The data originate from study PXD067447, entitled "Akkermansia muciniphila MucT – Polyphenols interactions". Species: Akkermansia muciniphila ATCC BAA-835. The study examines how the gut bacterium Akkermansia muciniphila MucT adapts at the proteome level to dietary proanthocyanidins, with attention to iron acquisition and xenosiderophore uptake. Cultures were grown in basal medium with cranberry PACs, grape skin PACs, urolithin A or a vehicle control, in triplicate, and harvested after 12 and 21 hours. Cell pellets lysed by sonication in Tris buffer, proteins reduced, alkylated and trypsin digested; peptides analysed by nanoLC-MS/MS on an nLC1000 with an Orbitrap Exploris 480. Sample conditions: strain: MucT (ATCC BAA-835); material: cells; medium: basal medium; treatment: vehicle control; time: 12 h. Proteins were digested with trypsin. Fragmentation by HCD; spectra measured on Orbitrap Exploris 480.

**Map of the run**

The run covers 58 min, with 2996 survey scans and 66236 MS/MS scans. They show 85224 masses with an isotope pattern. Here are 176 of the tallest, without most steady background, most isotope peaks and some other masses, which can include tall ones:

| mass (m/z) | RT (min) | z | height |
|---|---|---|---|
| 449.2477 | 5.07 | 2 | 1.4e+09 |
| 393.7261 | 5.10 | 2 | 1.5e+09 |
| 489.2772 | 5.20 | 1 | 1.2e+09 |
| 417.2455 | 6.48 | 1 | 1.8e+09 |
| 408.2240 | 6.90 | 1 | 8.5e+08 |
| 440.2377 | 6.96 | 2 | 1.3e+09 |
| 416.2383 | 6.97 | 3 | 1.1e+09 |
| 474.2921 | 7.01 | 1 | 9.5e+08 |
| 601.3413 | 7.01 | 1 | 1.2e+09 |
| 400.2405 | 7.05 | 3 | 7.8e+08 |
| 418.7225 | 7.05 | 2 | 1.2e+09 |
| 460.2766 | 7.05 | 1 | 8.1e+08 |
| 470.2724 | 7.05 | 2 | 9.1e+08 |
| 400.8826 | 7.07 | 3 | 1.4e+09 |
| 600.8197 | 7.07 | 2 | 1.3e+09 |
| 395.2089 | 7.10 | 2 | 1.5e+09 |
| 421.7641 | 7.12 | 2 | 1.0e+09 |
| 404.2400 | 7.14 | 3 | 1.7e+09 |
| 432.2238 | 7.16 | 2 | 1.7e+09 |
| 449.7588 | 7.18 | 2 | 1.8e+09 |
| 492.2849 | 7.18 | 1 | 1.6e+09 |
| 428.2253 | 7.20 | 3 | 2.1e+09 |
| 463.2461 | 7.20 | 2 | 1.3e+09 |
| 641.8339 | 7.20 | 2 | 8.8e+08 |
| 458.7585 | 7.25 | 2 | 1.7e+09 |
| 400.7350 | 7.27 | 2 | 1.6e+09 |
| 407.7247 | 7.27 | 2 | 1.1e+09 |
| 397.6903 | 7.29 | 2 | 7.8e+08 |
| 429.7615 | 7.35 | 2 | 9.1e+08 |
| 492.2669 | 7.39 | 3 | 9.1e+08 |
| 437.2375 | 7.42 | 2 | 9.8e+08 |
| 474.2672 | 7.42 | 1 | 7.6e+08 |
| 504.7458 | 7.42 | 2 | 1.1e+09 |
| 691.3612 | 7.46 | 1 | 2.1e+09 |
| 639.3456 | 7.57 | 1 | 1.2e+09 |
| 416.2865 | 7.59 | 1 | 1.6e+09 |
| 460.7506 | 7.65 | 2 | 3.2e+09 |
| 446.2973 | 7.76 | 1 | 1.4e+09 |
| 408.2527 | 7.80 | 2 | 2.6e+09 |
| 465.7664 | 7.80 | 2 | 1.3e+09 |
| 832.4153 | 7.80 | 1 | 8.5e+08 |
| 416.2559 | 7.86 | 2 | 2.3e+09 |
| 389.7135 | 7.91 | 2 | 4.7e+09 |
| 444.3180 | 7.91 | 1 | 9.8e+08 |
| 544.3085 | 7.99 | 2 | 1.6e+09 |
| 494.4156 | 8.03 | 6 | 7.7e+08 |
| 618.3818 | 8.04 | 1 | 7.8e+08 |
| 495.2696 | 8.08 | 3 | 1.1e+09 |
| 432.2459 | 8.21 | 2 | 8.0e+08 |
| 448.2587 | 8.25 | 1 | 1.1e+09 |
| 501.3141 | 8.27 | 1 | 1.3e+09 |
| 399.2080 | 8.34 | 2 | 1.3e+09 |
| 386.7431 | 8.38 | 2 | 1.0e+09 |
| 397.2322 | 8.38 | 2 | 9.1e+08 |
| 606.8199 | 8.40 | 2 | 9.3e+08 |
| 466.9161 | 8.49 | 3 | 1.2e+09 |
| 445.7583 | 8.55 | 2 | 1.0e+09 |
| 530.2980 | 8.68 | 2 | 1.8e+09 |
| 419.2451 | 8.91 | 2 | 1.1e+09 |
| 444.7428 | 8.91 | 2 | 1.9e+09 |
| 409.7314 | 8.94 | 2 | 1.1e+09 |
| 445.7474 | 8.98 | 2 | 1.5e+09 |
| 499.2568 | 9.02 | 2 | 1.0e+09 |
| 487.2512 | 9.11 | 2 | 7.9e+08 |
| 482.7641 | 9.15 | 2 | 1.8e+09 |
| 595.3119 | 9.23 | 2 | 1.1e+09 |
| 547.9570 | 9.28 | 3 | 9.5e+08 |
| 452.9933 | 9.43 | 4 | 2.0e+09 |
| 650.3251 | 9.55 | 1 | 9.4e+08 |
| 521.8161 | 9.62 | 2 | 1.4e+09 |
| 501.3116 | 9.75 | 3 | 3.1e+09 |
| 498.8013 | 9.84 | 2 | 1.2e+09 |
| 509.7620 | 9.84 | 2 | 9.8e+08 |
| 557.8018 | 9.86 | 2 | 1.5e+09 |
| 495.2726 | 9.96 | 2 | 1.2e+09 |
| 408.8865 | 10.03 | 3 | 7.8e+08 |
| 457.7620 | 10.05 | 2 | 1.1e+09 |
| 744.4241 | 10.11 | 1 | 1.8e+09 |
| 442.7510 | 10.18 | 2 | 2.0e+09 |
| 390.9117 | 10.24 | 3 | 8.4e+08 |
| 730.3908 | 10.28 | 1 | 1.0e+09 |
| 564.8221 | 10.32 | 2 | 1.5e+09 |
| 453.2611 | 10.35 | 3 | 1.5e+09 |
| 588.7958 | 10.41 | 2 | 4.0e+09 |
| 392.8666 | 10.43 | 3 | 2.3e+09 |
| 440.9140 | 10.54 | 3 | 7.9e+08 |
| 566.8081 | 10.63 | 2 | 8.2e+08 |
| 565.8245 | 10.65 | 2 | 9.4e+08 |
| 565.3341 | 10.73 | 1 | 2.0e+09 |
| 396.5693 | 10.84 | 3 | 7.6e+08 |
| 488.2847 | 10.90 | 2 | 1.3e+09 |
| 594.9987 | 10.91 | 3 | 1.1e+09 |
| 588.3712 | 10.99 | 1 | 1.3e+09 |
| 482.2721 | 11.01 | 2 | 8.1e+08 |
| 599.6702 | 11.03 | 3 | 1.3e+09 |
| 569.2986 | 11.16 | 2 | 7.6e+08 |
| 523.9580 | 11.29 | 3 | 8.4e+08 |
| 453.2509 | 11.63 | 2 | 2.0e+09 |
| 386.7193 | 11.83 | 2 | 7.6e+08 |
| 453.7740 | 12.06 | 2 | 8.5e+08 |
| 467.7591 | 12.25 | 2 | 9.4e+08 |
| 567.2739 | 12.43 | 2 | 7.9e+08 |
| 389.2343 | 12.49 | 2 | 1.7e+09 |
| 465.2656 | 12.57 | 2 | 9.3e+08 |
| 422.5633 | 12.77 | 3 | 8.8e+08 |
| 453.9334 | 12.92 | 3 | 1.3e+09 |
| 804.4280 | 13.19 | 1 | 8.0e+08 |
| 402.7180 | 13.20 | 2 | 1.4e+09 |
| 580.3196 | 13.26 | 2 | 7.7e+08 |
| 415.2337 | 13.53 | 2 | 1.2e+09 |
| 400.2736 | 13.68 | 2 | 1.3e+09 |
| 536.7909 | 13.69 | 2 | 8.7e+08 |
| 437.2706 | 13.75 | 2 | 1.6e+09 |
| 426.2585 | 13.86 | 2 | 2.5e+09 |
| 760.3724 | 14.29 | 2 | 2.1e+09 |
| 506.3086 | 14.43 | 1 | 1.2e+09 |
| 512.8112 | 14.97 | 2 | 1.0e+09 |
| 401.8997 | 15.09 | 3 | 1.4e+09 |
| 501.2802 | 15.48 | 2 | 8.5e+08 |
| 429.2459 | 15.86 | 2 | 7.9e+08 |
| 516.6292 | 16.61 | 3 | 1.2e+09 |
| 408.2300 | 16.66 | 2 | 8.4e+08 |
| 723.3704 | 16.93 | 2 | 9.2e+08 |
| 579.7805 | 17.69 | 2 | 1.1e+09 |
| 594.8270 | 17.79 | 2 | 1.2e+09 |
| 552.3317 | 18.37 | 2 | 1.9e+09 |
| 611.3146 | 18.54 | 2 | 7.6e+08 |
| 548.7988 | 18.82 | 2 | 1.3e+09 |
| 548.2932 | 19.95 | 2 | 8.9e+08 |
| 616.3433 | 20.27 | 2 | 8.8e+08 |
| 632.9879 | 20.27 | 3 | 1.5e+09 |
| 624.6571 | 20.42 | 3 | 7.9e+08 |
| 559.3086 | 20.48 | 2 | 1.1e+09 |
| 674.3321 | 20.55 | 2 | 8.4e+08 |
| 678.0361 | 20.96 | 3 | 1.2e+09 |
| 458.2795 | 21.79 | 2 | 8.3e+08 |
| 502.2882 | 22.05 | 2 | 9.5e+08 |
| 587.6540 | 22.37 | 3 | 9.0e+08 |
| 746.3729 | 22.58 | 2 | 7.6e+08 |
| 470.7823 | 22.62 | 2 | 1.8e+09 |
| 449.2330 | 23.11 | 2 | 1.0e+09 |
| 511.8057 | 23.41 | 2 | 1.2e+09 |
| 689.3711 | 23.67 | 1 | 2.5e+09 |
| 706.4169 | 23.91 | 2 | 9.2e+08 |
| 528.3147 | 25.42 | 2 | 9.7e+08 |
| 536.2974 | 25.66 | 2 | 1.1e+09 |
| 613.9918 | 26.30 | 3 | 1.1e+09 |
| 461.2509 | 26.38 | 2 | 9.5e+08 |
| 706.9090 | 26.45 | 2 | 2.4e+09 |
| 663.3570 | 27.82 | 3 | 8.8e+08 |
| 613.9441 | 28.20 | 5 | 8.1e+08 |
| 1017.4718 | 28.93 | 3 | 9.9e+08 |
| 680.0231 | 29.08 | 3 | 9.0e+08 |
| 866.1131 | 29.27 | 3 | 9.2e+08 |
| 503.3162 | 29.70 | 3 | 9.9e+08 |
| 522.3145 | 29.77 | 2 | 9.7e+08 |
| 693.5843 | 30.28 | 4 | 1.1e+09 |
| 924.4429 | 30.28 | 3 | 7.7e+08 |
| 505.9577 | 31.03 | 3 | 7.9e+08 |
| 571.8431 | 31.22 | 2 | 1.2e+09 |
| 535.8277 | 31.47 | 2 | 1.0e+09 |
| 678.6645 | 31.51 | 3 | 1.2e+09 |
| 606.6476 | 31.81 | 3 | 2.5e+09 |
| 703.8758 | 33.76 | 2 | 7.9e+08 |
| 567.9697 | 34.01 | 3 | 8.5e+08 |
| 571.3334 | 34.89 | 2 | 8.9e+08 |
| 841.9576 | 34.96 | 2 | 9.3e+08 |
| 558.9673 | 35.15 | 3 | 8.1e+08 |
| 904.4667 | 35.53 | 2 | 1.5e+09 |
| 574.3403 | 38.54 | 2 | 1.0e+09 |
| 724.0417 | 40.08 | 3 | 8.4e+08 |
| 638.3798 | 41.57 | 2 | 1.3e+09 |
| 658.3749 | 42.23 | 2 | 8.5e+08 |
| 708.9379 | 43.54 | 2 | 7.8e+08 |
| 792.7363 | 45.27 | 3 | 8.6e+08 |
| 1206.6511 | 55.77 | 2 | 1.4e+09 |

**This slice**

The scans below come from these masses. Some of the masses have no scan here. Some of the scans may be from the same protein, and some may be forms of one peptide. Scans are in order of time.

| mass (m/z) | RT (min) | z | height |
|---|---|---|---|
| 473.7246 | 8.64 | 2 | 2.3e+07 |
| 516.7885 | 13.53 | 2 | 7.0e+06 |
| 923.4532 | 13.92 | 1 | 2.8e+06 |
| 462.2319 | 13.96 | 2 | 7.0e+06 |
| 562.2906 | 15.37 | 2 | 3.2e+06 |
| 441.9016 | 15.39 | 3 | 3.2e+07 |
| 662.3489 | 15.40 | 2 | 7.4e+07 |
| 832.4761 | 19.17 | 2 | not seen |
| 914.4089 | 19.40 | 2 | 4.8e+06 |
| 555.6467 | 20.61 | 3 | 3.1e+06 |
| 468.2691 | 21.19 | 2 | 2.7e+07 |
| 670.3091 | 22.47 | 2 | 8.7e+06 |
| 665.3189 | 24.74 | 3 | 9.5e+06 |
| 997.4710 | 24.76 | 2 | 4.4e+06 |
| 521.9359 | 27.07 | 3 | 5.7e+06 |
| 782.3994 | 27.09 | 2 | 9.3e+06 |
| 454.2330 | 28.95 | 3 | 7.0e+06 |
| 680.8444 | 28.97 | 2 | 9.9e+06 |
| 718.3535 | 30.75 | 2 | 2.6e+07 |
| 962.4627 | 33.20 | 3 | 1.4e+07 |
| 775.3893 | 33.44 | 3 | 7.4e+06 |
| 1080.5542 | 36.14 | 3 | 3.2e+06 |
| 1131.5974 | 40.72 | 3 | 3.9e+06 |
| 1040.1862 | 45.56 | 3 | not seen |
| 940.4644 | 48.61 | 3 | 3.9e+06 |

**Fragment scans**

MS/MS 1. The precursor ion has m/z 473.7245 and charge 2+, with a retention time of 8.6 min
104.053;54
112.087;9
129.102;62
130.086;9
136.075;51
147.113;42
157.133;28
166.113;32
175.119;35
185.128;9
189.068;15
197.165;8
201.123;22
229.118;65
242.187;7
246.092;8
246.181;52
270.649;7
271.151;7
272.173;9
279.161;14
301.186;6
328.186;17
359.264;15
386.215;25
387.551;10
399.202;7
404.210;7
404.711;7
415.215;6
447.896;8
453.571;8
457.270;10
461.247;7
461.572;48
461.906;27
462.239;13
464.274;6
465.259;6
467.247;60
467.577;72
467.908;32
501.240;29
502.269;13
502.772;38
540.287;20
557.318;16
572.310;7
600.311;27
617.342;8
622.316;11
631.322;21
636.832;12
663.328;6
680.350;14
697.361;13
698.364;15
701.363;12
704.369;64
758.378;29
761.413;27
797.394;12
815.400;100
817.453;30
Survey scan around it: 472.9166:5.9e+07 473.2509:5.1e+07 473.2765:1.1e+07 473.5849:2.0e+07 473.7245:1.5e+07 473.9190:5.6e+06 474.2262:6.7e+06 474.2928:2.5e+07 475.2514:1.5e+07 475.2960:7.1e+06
First choice: MGGTVDNPR (almost certain, 99%)
Ion assignments:
- y1, 175.12
- y2, 272.17
- y3, 386.22
- y4, 501.24
- y5, 600.31
- y6, 701.36
- y7, 758.38
- y8, 815.40
- b2, 189.07
- b3, 246.09
- y8-H2O, 797.39
- y8-H2O++, 399.20
- imm M, 104.05
- imm R-NH3, 112.09

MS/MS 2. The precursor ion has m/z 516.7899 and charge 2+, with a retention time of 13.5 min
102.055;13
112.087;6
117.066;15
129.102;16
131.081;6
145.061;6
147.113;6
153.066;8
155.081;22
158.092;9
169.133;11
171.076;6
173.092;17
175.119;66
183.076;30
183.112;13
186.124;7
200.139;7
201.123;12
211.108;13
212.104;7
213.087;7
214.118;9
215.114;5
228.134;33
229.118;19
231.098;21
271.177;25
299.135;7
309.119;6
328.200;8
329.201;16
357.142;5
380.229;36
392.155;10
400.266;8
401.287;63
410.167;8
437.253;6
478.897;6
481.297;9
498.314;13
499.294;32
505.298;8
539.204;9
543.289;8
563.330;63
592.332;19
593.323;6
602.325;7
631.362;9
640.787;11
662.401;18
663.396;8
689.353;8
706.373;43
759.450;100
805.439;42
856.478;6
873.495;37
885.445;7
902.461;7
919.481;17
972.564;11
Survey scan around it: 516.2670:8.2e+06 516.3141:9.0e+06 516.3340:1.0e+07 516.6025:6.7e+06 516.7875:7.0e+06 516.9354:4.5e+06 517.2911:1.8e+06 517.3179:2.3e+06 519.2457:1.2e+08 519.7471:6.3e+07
First choice: LNVNSSGTLK (almost certain, 99%)
Ion assignments:
- y1, 147.11
- y5, 505.30
- y6, 592.33
- y7, 706.37
- y8, 805.44
- y9, 919.48
- b2, 228.13
- y1-H2O, 129.10
- y7-NH3, 689.35
- y9-NH3, 902.46
- b2-NH3, 211.11
- a2, 200.14
Probable second peptide in the scan: EAGSTEVNPVYRPK, charge 3, m/z 516.27; its peaks: y3 400.27, y4 563.33, y5 662.40, y6 759.45, y7 873.50, y8 972.56

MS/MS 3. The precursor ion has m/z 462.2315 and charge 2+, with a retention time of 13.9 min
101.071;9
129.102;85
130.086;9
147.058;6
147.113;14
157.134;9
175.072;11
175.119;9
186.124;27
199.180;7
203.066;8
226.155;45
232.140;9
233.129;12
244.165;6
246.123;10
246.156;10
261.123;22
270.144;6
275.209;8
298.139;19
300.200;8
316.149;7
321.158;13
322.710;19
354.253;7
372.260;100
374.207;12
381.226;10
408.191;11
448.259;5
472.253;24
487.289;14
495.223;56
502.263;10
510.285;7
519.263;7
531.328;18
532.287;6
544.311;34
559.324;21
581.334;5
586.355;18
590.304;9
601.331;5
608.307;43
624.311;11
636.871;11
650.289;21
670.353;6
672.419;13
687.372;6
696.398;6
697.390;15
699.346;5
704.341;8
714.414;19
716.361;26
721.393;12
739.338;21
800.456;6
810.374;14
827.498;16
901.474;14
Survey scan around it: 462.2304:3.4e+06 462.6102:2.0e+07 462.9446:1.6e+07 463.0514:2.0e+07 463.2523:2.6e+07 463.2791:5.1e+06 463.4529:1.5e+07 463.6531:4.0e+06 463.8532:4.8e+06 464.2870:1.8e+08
First choice: LADTFNSR (highly likely, 90%)
Ion assignments:
- y1, 175.12
- y5, 624.31
- y6, 739.34
- y7, 810.37
- a2, 157.13
Probable second peptide in the scan: IGKPYIQVDPKK, charge 3, m/z 462.61; its peaks: y1 147.11, y2 275.21, y3 372.26, y4 487.29, b5 559.32, y5 586.36, y6 714.41, y7 827.50

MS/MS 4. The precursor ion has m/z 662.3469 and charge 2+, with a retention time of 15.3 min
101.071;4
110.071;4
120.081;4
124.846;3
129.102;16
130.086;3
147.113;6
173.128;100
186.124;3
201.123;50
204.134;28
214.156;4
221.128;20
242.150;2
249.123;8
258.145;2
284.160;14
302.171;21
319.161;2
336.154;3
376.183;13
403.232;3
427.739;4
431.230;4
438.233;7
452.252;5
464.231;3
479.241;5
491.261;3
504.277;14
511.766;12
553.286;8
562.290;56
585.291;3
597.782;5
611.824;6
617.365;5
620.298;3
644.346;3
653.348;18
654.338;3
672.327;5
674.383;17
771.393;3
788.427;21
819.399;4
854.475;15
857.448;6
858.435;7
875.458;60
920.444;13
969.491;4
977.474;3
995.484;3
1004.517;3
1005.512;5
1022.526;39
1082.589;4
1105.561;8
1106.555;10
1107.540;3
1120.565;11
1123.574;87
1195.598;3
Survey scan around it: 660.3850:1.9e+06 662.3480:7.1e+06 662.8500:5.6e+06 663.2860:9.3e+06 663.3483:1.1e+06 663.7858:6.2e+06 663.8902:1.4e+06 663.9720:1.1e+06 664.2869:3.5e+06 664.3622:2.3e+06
First choice: TVTFSNGLKGDGK (almost certain, 99%)
Ion assignments:
- y1, 147.11
- y2, 204.13
- y3, 319.16
- y4, 376.18
- y5, 504.28
- y6, 617.37
- y7, 674.38
- y8, 788.43
- y9, 875.46
- y9++, 438.23
- y10, 1022.53
- y10++, 511.77
- y11, 1123.57
- y11++, 562.29
- y12++, 611.82
- b2, 201.12
- b3, 302.17
- b11, 1120.57
- y1-H2O, 129.10
- y1-NH3, 130.09
- y2-H2O, 186.12
- y8-NH3, 771.39
- y9-H2O, 857.45
- y9-NH3, 858.44
- y10-H2O, 1004.52
- y11-H2O, 1105.56
- y11-NH3, 1106.56
- y11-H2O++, 553.29
- b3-H2O, 284.16
- b4-H2O, 431.23
- a2, 173.13
- parent-H2O++, 653.35
- internal TF-CO, 221.13
- internal TF, 249.12
- internal TFS, 336.15
- imm F, 120.08

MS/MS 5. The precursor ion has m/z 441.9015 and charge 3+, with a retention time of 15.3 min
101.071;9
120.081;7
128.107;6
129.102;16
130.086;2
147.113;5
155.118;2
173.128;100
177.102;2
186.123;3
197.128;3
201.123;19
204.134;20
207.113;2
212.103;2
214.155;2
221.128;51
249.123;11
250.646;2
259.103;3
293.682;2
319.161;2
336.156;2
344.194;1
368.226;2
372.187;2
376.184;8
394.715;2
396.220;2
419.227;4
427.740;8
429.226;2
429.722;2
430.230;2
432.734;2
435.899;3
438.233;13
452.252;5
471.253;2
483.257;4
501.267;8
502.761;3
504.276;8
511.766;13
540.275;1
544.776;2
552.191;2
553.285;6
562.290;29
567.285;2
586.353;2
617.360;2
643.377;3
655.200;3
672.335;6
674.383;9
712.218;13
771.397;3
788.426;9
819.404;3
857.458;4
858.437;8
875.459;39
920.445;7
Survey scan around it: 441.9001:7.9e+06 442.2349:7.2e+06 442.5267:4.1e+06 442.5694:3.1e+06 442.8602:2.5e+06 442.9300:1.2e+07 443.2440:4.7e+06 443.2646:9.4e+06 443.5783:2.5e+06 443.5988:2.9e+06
The same neutral mass as scan 4, in a different charge state and at about the same time. Shared peaks include scan 4's y5, y6, y7, y8, y9, y9++, y10++ and y11++.
First choice: TVTFSNGLKGDGK (almost certain, 99%)
Ion assignments:
- y1, 147.11
- y2, 204.13
- y3, 319.16
- y4, 376.18
- y5, 504.28
- y6, 617.36
- y7, 674.38
- y8, 788.43
- y8++, 394.72
- y9, 875.46
- y9++, 438.23
- y10++, 511.77
- y11++, 562.29
- b2, 201.12
- y1-H2O, 129.10
- y1-NH3, 130.09
- y2-H2O, 186.12
- y8-NH3, 771.40
- y9-NH3, 858.44
- y9-H2O++, 429.23
- y9-NH3++, 429.72
- y10-H2O++, 502.76
- y11-H2O++, 553.29
- a2, 173.13
- parent-H2O+++, 435.90
- internal TF-CO, 221.13
- internal TF, 249.12
- internal SNG, 259.10
- internal TFS, 336.16
- internal SNGL, 372.19
- imm F, 120.08

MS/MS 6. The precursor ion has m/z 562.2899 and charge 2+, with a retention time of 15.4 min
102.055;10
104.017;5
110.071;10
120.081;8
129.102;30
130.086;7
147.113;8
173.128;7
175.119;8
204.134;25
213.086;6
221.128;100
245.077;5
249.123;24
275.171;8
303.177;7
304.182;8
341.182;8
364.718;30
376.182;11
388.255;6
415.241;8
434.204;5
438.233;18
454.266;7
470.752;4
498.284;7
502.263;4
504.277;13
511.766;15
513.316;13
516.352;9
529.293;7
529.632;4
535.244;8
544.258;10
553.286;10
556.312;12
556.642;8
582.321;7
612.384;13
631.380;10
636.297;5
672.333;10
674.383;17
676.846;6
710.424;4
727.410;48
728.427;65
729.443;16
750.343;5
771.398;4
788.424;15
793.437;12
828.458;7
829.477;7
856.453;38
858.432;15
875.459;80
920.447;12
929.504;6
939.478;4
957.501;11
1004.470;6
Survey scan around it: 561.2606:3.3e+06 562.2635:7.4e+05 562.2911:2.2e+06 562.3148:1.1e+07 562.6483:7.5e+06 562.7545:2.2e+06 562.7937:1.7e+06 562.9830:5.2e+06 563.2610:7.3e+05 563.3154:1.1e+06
Relative to scan 4, the neutral mass is about 200.11 Da lighter. Shared peaks include that scan's y2, y4, y5, y7, y8, y9, y9++ and y10++. Moved by the same mass: that scan's b11 to 920.45 (b9 here).
First choice: TFSNGLKGDGK (almost certain, 99%)
Ion assignments:
- y1, 147.11
- y2, 204.13
- y4, 376.18
- y5, 504.28
- y7, 674.38
- y8, 788.42
- y9, 875.46
- y9++, 438.23
- y10++, 511.77
- b2, 249.12
- b9, 920.45
- y1-H2O, 129.10
- y1-NH3, 130.09
- y8-NH3, 771.40
- y9-NH3, 858.43
- a2, 221.13
- parent-H2O++, 553.29
- imm F, 120.08

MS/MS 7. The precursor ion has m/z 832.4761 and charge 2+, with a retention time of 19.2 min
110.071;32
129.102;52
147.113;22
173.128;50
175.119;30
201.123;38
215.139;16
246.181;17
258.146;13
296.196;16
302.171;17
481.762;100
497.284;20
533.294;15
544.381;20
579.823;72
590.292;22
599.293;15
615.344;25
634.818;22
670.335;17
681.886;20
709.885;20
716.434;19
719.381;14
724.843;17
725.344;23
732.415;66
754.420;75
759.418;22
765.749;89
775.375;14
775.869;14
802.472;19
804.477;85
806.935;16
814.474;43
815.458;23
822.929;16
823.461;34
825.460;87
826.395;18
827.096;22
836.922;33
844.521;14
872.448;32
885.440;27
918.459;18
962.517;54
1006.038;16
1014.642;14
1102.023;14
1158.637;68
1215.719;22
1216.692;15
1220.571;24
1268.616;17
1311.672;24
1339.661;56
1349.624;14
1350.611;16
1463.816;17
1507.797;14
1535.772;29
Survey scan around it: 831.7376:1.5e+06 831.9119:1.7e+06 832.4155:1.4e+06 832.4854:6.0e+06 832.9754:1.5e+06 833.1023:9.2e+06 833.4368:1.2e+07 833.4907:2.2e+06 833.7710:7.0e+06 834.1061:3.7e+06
Against scan 5, this peptide measures about 340.25 Da heavier. Recurring here: that scan's b2 and y1. Moved by the same mass: that scan's y2 to 544.38 (y5 here), y4 to 716.43 (y7 here), y5 to 844.52 (y8 here), y7 to 1014.64 (y10 here), y9 to 1215.72 (y12 here).
First choice: TVTFSNGLKGDGKLVK (almost certain, 99%)
Ion assignments:
- y1, 147.11
- y2, 246.18
- y5, 544.38
- y7, 716.43
- y8, 844.52
- y10, 1014.64
- y12, 1215.72
- y13++, 681.89
- y14, 1463.82
- y14++, 732.42
- b2, 201.12
- b3, 302.17
- b14++, 709.89
- b15++, 759.42
- y1-H2O, 129.10
- a2, 173.13
- parent-H2O++, 823.46
Probable second peptide in the scan: SDQRPLSTPGTGAAPVHAGSLPQPR, charge 3, m/z 833.10; its peaks: y1 175.12, y4 497.28, y7 754.42, y8 825.46, b8 885.44, y9 962.52, y11 1158.64, b13 1268.62, b14 1339.66, b16 1535.77

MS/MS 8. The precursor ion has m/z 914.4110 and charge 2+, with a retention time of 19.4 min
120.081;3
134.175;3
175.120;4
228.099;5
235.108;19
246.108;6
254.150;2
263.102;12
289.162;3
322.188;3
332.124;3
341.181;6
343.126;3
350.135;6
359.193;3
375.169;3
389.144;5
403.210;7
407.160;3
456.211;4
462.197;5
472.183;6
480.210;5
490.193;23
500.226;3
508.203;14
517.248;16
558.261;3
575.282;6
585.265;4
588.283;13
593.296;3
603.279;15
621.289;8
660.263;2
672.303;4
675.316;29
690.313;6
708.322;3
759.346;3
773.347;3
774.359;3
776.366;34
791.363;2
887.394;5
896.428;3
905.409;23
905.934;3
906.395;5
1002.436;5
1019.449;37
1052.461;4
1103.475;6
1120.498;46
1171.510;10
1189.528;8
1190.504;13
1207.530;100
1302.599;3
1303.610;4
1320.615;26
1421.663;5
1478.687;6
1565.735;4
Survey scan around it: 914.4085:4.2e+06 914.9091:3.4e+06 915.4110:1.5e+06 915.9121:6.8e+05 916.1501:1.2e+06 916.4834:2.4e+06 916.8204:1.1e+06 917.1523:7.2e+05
First choice: DFSGTLSTNETSANNNR (almost certain, 99%)
Ion assignments:
- y1, 175.12
- y2, 289.16
- y3, 403.21
- y4, 517.25
- y5, 588.28
- y6, 675.32
- y7, 776.37
- y8, 905.41
- y9, 1019.45
- y10, 1120.50
- y11, 1207.53
- y12, 1320.62
- y13, 1421.66
- y14, 1478.69
- b2, 263.10
- b3, 350.14
- b4, 407.16
- b5, 508.20
- b6, 621.29
- b7, 708.32
- b10, 1052.46
- y4-NH3, 500.23
- y7-NH3, 759.35
- y8-H2O, 887.39
- y9-NH3, 1002.44
- y10-NH3, 1103.48
- y11-H2O, 1189.53
- y11-NH3, 1190.50
- y12-H2O, 1302.60
- y15-H2O++, 774.36
- b3-H2O, 332.12
- b4-H2O, 389.14
- b5-H2O, 490.19
- b6-H2O, 603.28
- b7-H2O, 690.31
- b8-H2O, 791.36
- b9-NH3, 906.40
- a2, 235.11
- a5, 480.21
- a6, 593.30
- internal SGT-H2O, 228.10
- internal SGT, 246.11
- internal SGTL, 359.19
- imm F, 120.08
- y12-H2O 13C, 1303.61

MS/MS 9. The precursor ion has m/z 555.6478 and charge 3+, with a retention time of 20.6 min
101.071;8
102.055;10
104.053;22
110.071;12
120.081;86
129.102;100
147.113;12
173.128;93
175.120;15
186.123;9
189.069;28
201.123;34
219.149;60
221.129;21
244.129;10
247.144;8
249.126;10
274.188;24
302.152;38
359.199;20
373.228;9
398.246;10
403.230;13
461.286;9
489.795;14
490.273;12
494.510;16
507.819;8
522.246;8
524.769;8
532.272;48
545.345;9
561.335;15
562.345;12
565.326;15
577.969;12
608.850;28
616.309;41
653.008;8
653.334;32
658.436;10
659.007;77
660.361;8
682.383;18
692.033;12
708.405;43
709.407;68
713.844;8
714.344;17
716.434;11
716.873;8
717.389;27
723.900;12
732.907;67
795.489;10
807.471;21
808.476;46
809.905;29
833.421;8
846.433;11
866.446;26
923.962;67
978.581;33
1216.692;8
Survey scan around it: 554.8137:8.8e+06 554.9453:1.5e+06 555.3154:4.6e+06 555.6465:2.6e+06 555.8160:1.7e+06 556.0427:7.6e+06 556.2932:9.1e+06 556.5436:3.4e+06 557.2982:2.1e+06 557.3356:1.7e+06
Compared with scan 7, the neutral mass is about 0.98 Da heavier. Shared peaks include scan 7's b2, y1 and y7. Shifted by that mass, divided by the ion's charge: scan 7's y12 to 1216.69, y13++ to 682.38, y14++ to 732.91.
First choice: TVTFSN[+0.9840]GLKGDGKLVK (highly likely, 90%)
Ion assignments:
- y1, 147.11
- y7, 716.43
- y10++, 507.82
- y12, 1216.69
- y12++, 608.85
- y13++, 682.38
- y14++, 732.91
- b2, 201.12
- y1-H2O, 129.10
- y14-H2O++, 723.90
- a2, 173.13
- imm F, 120.08

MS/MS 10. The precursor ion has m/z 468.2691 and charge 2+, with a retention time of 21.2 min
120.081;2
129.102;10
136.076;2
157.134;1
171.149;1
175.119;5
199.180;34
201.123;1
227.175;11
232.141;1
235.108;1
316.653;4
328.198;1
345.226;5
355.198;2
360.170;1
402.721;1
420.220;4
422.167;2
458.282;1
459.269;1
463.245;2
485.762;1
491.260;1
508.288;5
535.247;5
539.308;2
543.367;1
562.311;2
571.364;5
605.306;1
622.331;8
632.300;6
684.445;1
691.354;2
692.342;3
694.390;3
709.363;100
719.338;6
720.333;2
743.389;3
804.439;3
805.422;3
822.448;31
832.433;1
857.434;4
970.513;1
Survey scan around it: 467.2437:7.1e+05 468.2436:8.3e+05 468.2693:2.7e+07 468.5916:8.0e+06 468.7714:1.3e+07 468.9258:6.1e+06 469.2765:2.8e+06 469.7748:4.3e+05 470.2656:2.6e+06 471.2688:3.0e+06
First choice: ILSNYGIR (about even, 50%); alternatively LLSNYGIR (about even, 50%)
Mass alone cannot separate the I and L versions.
Ion assignments for the leading candidate:
- y1, 175.12
- y3, 345.23
- y4, 508.29
- y5, 622.33
- y6, 709.36
- y7, 822.45
- b2, 227.18
- y3-NH3, 328.20
- y4-NH3, 491.26
- y5-NH3, 605.31
- y6-H2O, 691.35
- y6-NH3, 692.34
- y7-H2O, 804.44
- y7-NH3, 805.42
- y7-H2O++, 402.72
- a2, 199.18
- parent-H2O++, 459.27
- internal LS, 201.12
- internal SNYG, 422.17
- imm Y, 136.08
Probable second peptide in the scan: KVVMIISPDSTGR, charge 3, m/z 468.26; its peaks: y2 232.14, y4 420.22, b4 458.28, y5 535.25, b5 571.36, y6 632.30, b6 684.45

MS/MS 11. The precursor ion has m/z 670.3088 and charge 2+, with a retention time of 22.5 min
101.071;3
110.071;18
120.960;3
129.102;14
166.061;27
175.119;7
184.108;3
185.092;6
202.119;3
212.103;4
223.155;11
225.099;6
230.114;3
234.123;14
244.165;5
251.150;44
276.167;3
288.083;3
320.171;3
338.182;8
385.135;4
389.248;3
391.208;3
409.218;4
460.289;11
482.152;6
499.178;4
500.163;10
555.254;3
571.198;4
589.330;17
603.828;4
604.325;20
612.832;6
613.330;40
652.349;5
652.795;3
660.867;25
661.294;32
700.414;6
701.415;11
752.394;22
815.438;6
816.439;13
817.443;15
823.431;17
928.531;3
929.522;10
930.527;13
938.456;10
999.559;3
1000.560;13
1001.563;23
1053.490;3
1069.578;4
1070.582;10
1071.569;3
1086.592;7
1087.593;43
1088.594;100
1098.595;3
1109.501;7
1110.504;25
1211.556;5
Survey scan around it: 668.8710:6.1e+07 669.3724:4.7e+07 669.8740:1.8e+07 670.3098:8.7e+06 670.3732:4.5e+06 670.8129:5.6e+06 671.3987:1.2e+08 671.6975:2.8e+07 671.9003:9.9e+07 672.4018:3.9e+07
First choice: QTGDDAYEALTR (almost certain, 99%)
Ion assignments:
- y1, 175.12
- y2, 276.17
- y3, 389.25
- y4, 460.29
- y5, 589.33
- y6, 752.39
- y7, 823.43
- y8, 938.46
- y9, 1053.49
- y10, 1110.50
- y11, 1211.56
- b2, 230.11
- b2-H2O, 212.10
- b4-NH3, 385.14
- b5-H2O, 499.18
- b5-NH3, 500.16
- b6-NH3, 571.20
- a1, 101.07
- a2, 202.12
- internal GDD, 288.08
Probable second peptide in the scan: IHSAIDALNAGVR, charge 2, m/z 668.87; its peaks: b2 251.15, b3 338.18, b4 409.22, y7 700.41, y8 815.44, y10 999.56, y11 1086.59

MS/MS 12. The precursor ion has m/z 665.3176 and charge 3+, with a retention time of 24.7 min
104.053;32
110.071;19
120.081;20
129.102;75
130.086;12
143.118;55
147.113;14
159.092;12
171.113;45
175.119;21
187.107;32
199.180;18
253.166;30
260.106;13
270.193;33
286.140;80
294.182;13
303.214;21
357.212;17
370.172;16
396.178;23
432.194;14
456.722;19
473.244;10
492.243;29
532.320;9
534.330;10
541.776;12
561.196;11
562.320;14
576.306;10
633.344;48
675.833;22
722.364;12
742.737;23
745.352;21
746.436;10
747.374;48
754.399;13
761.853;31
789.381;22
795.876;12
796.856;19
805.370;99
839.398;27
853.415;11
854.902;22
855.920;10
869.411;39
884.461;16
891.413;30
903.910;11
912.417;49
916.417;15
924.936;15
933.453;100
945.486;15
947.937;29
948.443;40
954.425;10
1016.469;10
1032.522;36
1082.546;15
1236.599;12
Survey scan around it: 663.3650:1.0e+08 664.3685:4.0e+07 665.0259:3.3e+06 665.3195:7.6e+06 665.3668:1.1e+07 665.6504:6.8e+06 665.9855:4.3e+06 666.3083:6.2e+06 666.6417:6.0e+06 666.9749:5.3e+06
First choice: VADVSGDNGFVWNGGTDRK (almost certain, 99%)
Ion assignments:
- y1, 147.11
- y2, 303.21
- y5, 576.31
- y7, 747.37
- y8, 933.45
- y9, 1032.52
- y12++, 675.83
- y14++, 761.85
- y15++, 805.37
- y16++, 854.90
- y17++, 912.42
- y18++, 947.94
- b2, 171.11
- b3, 286.14
- y1-H2O, 129.10
- y1-NH3, 130.09
- y15-NH3++, 796.86
- y17-NH3++, 903.91
- a2, 143.12
- internal VS, 187.11
- imm F, 120.08
- imm W, 159.09
- y18++ 13C, 948.44

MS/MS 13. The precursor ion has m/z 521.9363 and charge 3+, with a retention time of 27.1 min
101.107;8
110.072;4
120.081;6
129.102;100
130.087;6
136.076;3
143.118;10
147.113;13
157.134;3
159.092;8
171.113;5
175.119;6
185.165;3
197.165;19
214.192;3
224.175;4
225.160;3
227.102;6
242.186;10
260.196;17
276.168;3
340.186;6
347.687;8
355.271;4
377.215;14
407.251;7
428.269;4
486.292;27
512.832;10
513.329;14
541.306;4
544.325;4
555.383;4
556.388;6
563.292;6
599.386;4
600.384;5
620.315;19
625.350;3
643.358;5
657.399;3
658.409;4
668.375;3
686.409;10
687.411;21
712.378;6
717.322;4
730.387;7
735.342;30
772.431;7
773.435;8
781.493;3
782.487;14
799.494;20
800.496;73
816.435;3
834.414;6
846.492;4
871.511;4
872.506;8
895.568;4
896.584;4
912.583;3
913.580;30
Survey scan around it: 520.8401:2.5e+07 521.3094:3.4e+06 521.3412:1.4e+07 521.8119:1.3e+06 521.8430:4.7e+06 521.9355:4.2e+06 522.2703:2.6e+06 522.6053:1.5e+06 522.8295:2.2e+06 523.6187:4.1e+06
First choice: KWINTSVDGWTTR (highly likely, 90%); alternatively KIWNTSVDGWTTR (less likely, 10%)
Two adjacent residues could be the other way round.
Ion assignments for the leading candidate:
- y1, 175.12
- y2, 276.17
- y3, 377.22
- y4, 563.29
- y5, 620.32
- y6, 735.34
- y7, 834.41
- b3, 428.27
- b5, 643.36
- b6, 730.39
- y6-H2O, 717.32
- b5-H2O, 625.35
- b6-H2O, 712.38
- a1, 101.11
- imm W, 159.09
Probable second peptide in the scan: KILSLPELK, charge 2, m/z 520.84; its peaks: y1 147.11, b2 242.19, y2 260.20, b3 355.27, y4 486.29, b5 555.38, y6 686.41, y7 799.49, y8 912.58

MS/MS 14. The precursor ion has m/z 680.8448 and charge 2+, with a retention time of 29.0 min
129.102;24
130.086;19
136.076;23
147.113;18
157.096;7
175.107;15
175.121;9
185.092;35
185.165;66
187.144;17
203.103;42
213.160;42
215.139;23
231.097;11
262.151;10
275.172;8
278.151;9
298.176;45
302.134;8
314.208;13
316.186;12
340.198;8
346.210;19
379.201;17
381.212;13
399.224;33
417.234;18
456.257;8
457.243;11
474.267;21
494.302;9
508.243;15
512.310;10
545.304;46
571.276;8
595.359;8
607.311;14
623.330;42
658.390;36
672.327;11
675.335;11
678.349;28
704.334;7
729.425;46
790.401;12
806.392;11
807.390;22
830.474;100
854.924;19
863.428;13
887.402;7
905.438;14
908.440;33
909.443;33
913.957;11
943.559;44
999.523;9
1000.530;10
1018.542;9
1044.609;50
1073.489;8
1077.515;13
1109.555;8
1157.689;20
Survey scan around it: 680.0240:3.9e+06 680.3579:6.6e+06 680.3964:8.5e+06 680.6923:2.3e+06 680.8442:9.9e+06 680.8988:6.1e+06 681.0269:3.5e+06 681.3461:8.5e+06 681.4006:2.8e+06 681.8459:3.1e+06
First choice: DALRDQMGWIR (highly likely, 90%)
Ion assignments:
- y1, 175.12
- y6, 790.40
- y7, 905.44
- y10++, 623.33
- b4, 456.26
- b5, 571.28
- b8, 887.40
- b9, 1073.49
- parent-NH3++, 672.33
Probable second peptide in the scan: TTLTLTAIAQAQK, charge 2, m/z 680.40; its peaks: y1 147.11, b2 203.10, y2 275.17, b3 316.19, y3 346.21, b4 417.23, y4 474.27, y5 545.30, y6 658.39, y7 729.43, y8 830.47, y9 943.56, y10 1044.61, y11 1157.69

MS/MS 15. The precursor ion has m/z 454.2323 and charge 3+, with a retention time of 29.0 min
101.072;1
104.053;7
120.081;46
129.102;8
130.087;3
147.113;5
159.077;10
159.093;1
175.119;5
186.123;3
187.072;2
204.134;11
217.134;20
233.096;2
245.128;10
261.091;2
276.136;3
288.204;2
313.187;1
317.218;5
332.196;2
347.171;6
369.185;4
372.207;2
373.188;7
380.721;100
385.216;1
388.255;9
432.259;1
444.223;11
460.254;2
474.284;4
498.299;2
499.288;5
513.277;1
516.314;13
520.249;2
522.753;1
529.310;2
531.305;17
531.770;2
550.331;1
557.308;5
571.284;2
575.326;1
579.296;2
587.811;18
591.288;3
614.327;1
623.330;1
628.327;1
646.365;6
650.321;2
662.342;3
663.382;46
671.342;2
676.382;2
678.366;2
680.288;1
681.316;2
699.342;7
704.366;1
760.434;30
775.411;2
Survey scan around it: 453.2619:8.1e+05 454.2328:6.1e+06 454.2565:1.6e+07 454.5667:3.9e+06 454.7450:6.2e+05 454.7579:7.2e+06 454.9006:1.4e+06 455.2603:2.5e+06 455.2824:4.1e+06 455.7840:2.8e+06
The same neutral mass as scan 14, in a different charge state and at about the same time. Shared peaks include scan 14's b5, y1 and y10++.
First choice: DALRDQMGWIR (almost certain, 99%)
Ion assignments:
- y1, 175.12
- y2, 288.20
- y3, 474.28
- y4, 531.31
- y5, 662.34
- y9++, 587.81
- y10++, 623.33
- b2, 187.07
- b5, 571.28
- b6, 699.34
- y8-NH3++, 522.75
- y9-NH3++, 579.30
- y10-H2O++, 614.33
- a2, 159.08
- imm Q, 101.07
- imm M, 104.05
- imm W, 159.09
Probable second peptide in the scan: FPFQAIGK, charge 2, m/z 454.26; its peaks: y1 147.11, y2 204.13, b2 245.13, y3 317.22, y4 388.26, y5 516.31, y6 663.38, y7 760.43

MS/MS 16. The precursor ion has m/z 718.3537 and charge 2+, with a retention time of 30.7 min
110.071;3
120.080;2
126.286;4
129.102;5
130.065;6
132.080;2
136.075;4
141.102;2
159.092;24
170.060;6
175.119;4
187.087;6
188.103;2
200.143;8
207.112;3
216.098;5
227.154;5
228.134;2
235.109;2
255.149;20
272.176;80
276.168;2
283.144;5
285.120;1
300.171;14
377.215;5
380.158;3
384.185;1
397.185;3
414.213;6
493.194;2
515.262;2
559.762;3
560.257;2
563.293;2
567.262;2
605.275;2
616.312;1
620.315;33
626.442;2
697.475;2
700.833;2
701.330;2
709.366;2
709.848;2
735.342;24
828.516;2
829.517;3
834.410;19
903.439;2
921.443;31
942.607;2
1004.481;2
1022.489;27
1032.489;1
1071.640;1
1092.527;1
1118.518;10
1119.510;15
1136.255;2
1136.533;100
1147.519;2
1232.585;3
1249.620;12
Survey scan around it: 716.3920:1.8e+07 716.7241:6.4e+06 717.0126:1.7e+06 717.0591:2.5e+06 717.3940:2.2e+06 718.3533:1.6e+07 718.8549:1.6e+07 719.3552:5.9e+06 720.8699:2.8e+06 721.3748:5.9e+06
Compared with scan 13, this peptide measures about 128.09 Da lighter. The peaks in common include that scan's y1, y2, y3, y4, y5, y6 and y7. Moved by the same mass: scan 13's b3 to 300.17 (b2 here), b5 to 515.26 (b4 here).
First choice: WINTSVDGWTTR (almost certain, 99%)
Ion assignments:
- y1, 175.12
- y2, 276.17
- y3, 377.22
- y4, 563.29
- y5, 620.32
- y6, 735.34
- y7, 834.41
- y8, 921.44
- y9, 1022.49
- y10, 1136.53
- y11, 1249.62
- b2, 300.17
- b3, 414.21
- b4, 515.26
- y8-H2O, 903.44
- y9-H2O, 1004.48
- y10-H2O, 1118.52
- y10-NH3, 1119.51
- y10-H2O++, 559.76
- y10-NH3++, 560.26
- y11-NH3, 1232.59
- y11-H2O++, 616.31
- b3-NH3, 397.19
- a2, 272.18
- internal NT-CO, 188.10
- internal NT, 216.10
- internal IN, 228.13
- imm W, 159.09

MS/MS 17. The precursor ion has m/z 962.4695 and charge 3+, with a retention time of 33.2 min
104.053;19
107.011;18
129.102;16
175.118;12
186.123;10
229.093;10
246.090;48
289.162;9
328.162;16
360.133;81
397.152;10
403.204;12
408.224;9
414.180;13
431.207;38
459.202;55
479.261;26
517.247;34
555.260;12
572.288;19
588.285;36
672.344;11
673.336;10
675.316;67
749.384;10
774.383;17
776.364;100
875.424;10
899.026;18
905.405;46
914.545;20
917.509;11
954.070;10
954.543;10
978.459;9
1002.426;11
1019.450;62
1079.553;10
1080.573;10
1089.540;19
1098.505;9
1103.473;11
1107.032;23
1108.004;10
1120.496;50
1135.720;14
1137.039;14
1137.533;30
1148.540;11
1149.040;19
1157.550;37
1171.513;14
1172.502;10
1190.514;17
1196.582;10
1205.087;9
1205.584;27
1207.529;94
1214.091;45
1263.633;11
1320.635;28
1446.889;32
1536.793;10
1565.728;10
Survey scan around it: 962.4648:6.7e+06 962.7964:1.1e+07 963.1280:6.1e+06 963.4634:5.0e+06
Relative to scan 8, the neutral mass is about 1057.58 Da heavier. The peaks in common include that scan's y4, y5, y6, y7, y8, y9, y10 and y11.
First choice: MNNVLTGSLKDFSGTLSTNETSANNNR (highly likely, 90%)
Ion assignments:
- y1, 175.12
- y2, 289.16
- y3, 403.20
- y4, 517.25
- y5, 588.29
- y6, 675.32
- y7, 776.36
- y8, 905.41
- y9, 1019.45
- y10, 1120.50
- y11, 1207.53
- y15, 1565.73
- y18++, 978.46
- y21++, 1107.03
- y22++, 1157.55
- y23++, 1214.09
- y24++, 1263.63
- b2, 246.09
- b3, 360.13
- b4, 459.20
- b5, 572.29
- b6, 673.34
- y9-NH3, 1002.43
- y10-NH3, 1103.47
- y11-NH3, 1190.51
- y21-NH3++, 1098.51
- y22-H2O++, 1148.54
- y22-NH3++, 1149.04
- y23-H2O++, 1205.09
- y23-NH3++, 1205.58
- b5-NH3, 555.26
- b15-H2O++, 774.38
- a4, 431.21
- internal NN, 229.09
- internal NNV, 328.16
- imm M, 104.05

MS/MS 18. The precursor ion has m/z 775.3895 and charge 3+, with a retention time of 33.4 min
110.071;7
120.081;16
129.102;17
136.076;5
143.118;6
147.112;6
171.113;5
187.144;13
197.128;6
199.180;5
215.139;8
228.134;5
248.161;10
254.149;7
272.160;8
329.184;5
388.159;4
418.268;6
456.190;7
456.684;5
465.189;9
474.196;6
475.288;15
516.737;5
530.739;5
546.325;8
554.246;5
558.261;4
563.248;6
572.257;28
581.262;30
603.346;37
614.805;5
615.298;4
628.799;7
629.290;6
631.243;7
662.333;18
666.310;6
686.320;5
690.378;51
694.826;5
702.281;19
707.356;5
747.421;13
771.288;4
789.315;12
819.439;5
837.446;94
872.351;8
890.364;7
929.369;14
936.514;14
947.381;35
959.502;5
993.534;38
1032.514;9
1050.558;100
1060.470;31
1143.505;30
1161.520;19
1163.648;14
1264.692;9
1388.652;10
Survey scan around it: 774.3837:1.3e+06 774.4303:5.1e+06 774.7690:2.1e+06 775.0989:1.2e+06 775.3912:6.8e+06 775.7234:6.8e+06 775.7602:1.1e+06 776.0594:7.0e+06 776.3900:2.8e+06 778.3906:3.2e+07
First choice: SYHDQASTGITLGGVFSGAGGLTK (almost certain, 99%)
Ion assignments:
- y1, 147.11
- y2, 248.16
- y4, 418.27
- y5, 475.29
- y6, 546.33
- y7, 603.35
- y8, 690.38
- y9, 837.45
- y10, 936.51
- y11, 993.53
- y12, 1050.56
- y13, 1163.65
- y14, 1264.69
- b3, 388.16
- b5, 631.24
- b6, 702.28
- b7, 789.32
- b8, 890.36
- b9, 947.38
- b9++, 474.20
- b10, 1060.47
- b10++, 530.74
- b11, 1161.52
- b11++, 581.26
- b13++, 666.31
- b14, 1388.65
- b14++, 694.83
- y1-H2O, 129.10
- y9-H2O, 819.44
- b8-H2O, 872.35
- b9-H2O, 929.37
- b9-H2O++, 465.19
- b11-H2O, 1143.51
- b11-H2O++, 572.26
- b12-H2O++, 628.80
- b12-NH3++, 629.29
- internal GI-CO, 143.12
- internal GI, 171.11
- internal IT-CO, 187.14
- internal IT-H2O, 197.13
- internal IT, 215.14
- internal LGG, 228.13
- internal TGI-H2O, 254.15
- internal TGI, 272.16
- internal TLGG, 329.18
- imm H, 110.07
- imm F, 120.08
- imm Y, 136.08

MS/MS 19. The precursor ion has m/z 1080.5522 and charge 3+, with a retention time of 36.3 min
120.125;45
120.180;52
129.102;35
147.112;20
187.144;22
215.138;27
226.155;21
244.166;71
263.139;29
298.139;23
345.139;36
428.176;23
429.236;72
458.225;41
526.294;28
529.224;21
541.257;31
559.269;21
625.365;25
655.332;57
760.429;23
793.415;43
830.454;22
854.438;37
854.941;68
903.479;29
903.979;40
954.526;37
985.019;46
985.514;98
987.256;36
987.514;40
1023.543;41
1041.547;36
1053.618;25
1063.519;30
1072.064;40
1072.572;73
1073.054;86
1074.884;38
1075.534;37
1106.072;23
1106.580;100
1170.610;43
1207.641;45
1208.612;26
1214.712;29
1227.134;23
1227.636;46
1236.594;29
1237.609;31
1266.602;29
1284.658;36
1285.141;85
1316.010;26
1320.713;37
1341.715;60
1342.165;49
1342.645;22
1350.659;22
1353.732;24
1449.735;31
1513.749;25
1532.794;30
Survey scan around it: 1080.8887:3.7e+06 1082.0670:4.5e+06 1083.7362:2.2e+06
First choice: LTGADTLDNQEIYFSSAEAGEVKVSGIVTPK (highly likely, 90%)
Ion assignments:
- y1, 147.11
- y2, 244.17
- y18++, 903.48
- y19++, 985.02
- y20++, 1041.55
- y21++, 1106.07
- y23++, 1227.13
- y24++, 1284.66
- b2, 215.14
- b5, 458.23
- b6, 559.27
- b26++, 1342.17
- y1-H2O, 129.10
- y2-H2O, 226.16
- b6-H2O, 541.26
- a2, 187.14
- parent-NH3+++, 1074.88
- internal TGAD, 345.14
- y18++ 13C, 903.98
- y19++ 13C, 985.51
- y23++ 13C, 1227.64
Probable second peptide in the scan: AAALQAVPAEKTPVSPAEEIPASPAGMPEPAEL, charge 3, m/z 1080.56; its peaks: y4 429.24, b6 526.29, b7 625.37, y6 655.33, y13 1266.60

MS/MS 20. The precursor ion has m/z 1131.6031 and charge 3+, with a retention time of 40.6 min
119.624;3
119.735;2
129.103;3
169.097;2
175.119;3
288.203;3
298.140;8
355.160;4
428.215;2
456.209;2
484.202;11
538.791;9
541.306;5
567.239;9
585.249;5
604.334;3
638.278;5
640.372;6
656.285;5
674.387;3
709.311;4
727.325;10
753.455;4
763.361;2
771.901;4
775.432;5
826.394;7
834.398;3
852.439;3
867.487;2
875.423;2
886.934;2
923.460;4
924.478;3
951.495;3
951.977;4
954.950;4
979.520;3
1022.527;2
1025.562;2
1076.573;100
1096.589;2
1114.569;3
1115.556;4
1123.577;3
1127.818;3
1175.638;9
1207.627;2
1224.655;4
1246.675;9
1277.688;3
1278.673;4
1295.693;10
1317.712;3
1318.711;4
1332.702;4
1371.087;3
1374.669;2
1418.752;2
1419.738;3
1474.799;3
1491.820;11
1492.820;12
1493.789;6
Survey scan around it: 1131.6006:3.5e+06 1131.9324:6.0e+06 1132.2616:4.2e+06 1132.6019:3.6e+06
First choice: VGDGVLVLNGTAQAPVPAEGETAAVPGFTGTVELR (highly likely, 90%)
Ion assignments:
- y1, 175.12
- y2, 288.20
- y6, 674.39
- y7, 775.43
- y9, 979.52
- y10, 1076.57
- y10++, 538.79
- y11, 1175.64
- y12, 1246.68
- y13, 1317.71
- y14, 1418.75
- y19++, 951.50
- b5, 428.22
- b6, 541.31
- b7, 640.37
- b8, 753.46
- b9, 867.49
- b11, 1025.56
- b12, 1096.59
- b13, 1224.66
- b14, 1295.69
- b16, 1491.82
- b13-NH3, 1207.63
- b14-H2O, 1277.69
- b14-NH3, 1278.67
- b16-NH3, 1474.80
- a2, 129.10
- internal AP, 169.10
- internal PAE, 298.14
- internal PAEG, 355.16
- internal PAEGE, 484.20
- internal PAEGET, 585.25
- y13 13C, 1318.71
- b16 13C, 1492.82

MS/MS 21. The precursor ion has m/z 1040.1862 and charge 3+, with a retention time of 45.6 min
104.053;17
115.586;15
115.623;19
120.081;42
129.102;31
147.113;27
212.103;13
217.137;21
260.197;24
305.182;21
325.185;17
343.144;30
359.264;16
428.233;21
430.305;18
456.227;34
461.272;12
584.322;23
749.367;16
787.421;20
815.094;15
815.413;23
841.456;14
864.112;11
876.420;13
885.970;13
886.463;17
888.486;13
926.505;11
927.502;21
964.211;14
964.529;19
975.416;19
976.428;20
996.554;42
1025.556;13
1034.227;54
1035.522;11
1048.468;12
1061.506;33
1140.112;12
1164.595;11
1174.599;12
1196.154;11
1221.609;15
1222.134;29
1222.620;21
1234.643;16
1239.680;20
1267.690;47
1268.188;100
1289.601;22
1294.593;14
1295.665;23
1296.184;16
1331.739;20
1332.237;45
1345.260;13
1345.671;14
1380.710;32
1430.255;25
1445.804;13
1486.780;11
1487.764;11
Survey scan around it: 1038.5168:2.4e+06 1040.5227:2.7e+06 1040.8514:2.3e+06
First choice: DGKGVMNIGSGGMVLAQTLDLGQNWDGVSAK (highly likely, 90%)
Ion assignments:
- y1, 147.11
- y3, 305.18
- y5, 461.27
- y8, 876.42
- y10, 1061.51
- y11, 1174.60
- y12, 1289.60
- b8, 815.41
- y1-H2O, 129.10
- imm M, 104.05

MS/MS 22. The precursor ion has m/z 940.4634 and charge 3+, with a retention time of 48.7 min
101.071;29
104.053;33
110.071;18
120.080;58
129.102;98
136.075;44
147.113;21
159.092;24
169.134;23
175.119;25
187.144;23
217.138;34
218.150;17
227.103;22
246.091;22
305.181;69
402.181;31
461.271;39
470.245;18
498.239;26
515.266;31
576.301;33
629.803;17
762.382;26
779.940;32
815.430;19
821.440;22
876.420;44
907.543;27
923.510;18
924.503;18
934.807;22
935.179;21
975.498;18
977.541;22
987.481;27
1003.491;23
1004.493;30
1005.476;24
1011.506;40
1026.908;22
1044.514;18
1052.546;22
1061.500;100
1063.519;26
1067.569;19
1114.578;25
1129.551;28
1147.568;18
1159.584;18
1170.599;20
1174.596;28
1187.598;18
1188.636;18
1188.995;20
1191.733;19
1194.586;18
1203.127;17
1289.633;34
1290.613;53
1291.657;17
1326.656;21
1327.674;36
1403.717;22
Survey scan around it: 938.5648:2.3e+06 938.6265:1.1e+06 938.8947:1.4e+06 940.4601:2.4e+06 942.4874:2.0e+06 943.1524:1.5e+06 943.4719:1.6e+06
Against scan 21, this peptide measures about 299.17 Da lighter. Recurring here: scan 21's y1, y3, y5, y8, y10 and y11.
First choice: GVMNIGSGGMVLAQ[+0.9840]TLDLGQNWDGVSAK (more likely than not, 65%); alternatively GVMNIGSGGMVLAQTLDLGQNWDGVSAK as its M+1 isotope (less likely, 25%)
Either deamidation, or the instrument picked a heavier isotope.
Ion assignments for the leading candidate:
- y1, 147.11
- y2, 218.15
- y3, 305.18
- y5, 461.27
- y6, 576.30
- y7, 762.38
- y8, 876.42
- y9, 1004.49
- y10, 1061.50
- y11, 1174.60
- y12, 1289.63
- b4, 402.18
- b5, 515.27
- b13, 1187.60
- b5-NH3, 498.24
- a2, 129.10
- internal GGM, 246.09
- imm Q, 101.07
- imm M, 104.05
- imm W, 159.09

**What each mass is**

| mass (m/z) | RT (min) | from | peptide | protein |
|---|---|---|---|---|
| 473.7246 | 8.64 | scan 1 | MGGTVDNPR | Outer membrane autotransporter barrel domain protein (B2URM3) |
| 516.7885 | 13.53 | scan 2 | LNVNSSGTLK | Outer membrane autotransporter barrel domain protein (B2URM3) |
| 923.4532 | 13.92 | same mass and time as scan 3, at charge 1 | LADTFNSR | Outer membrane autotransporter barrel domain protein (B2URM3) |
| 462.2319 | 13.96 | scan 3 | LADTFNSR | Outer membrane autotransporter barrel domain protein (B2URM3) |
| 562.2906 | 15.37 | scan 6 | TFSNGLKGDGK | Outer membrane autotransporter barrel domain protein (B2URM3) |
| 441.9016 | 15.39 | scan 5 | TVTFSNGLKGDGK | Outer membrane autotransporter barrel domain protein (B2URM3) |
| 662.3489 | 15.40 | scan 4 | TVTFSNGLKGDGK | Outer membrane autotransporter barrel domain protein (B2URM3) |
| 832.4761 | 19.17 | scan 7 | TVTFSNGLKGDGKLVK | Outer membrane autotransporter barrel domain protein (B2URM3) |
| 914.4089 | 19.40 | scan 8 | DFSGTLSTNETSANNNR | Outer membrane autotransporter barrel domain protein (B2URM3) |
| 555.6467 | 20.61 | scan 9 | TVTFSN[+0.9840]GLKGDGKLVK | Outer membrane autotransporter barrel domain protein (B2URM3) |
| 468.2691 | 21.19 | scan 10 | ILSNYGIR (I or L uncertain) | Outer membrane autotransporter barrel domain protein (B2URM3) |
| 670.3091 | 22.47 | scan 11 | QTGDDAYEALTR | Outer membrane autotransporter barrel domain protein (B2URM3) |
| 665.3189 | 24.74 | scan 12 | VADVSGDNGFVWNGGTDRK | Outer membrane autotransporter barrel domain protein (B2URM3) |
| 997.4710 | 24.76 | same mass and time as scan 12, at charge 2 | VADVSGDNGFVWNGGTDRK | Outer membrane autotransporter barrel domain protein (B2URM3) |
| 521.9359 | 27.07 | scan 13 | KWINTSVDGWTTR | Outer membrane autotransporter barrel domain protein (B2URM3) |
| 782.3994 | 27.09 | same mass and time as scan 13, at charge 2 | KWINTSVDGWTTR | Outer membrane autotransporter barrel domain protein (B2URM3) |
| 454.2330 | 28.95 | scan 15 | DALRDQMGWIR | Outer membrane autotransporter barrel domain protein (B2URM3) |
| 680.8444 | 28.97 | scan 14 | DALRDQMGWIR | Outer membrane autotransporter barrel domain protein (B2URM3) |
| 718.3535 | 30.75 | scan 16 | WINTSVDGWTTR | Outer membrane autotransporter barrel domain protein (B2URM3) |
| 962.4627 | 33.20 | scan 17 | MNNVLTGSLKDFSGTLSTNETSANNNR | Outer membrane autotransporter barrel domain protein (B2URM3) |
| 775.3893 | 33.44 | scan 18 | SYHDQASTGITLGGVFSGAGGLTK | Outer membrane autotransporter barrel domain protein (B2URM3) |
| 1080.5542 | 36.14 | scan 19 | LTGADTLDNQEIYFSSAEAGEVKVSGIVTPK | Outer membrane autotransporter barrel domain protein (B2URM3) |
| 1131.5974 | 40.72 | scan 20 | VGDGVLVLNGTAQAPVPAEGETAAVPGFTGTVELR | Outer membrane autotransporter barrel domain protein (B2URM3) |
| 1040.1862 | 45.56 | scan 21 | DGKGVMNIGSGGMVLAQTLDLGQNWDGVSAK | Outer membrane autotransporter barrel domain protein (B2URM3) |
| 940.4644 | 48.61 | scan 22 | GVMNIGSGGMVLAQ[+0.9840]TLDLGQNWDGVSAK (uncertain) | Outer membrane autotransporter barrel domain protein (B2URM3) |

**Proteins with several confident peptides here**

- Scans 1, 2, 3, 4, 5, 6, 7, 8, 9, 10, 11, 12, 13, 14, 15, 16, 17, 18, 19, 20, 21 and 22: 19 peptides of Outer membrane autotransporter barrel domain protein (Amuc_1283, B2URM3). These scans cover residues 247-258, 773-823, 1109-1118, 1236-1266, 1335-1358, 1503-1564, 1879-1905, 2162-2169, 2510-2518, 2640-2647 and 2705-2715 of its 3015 residues.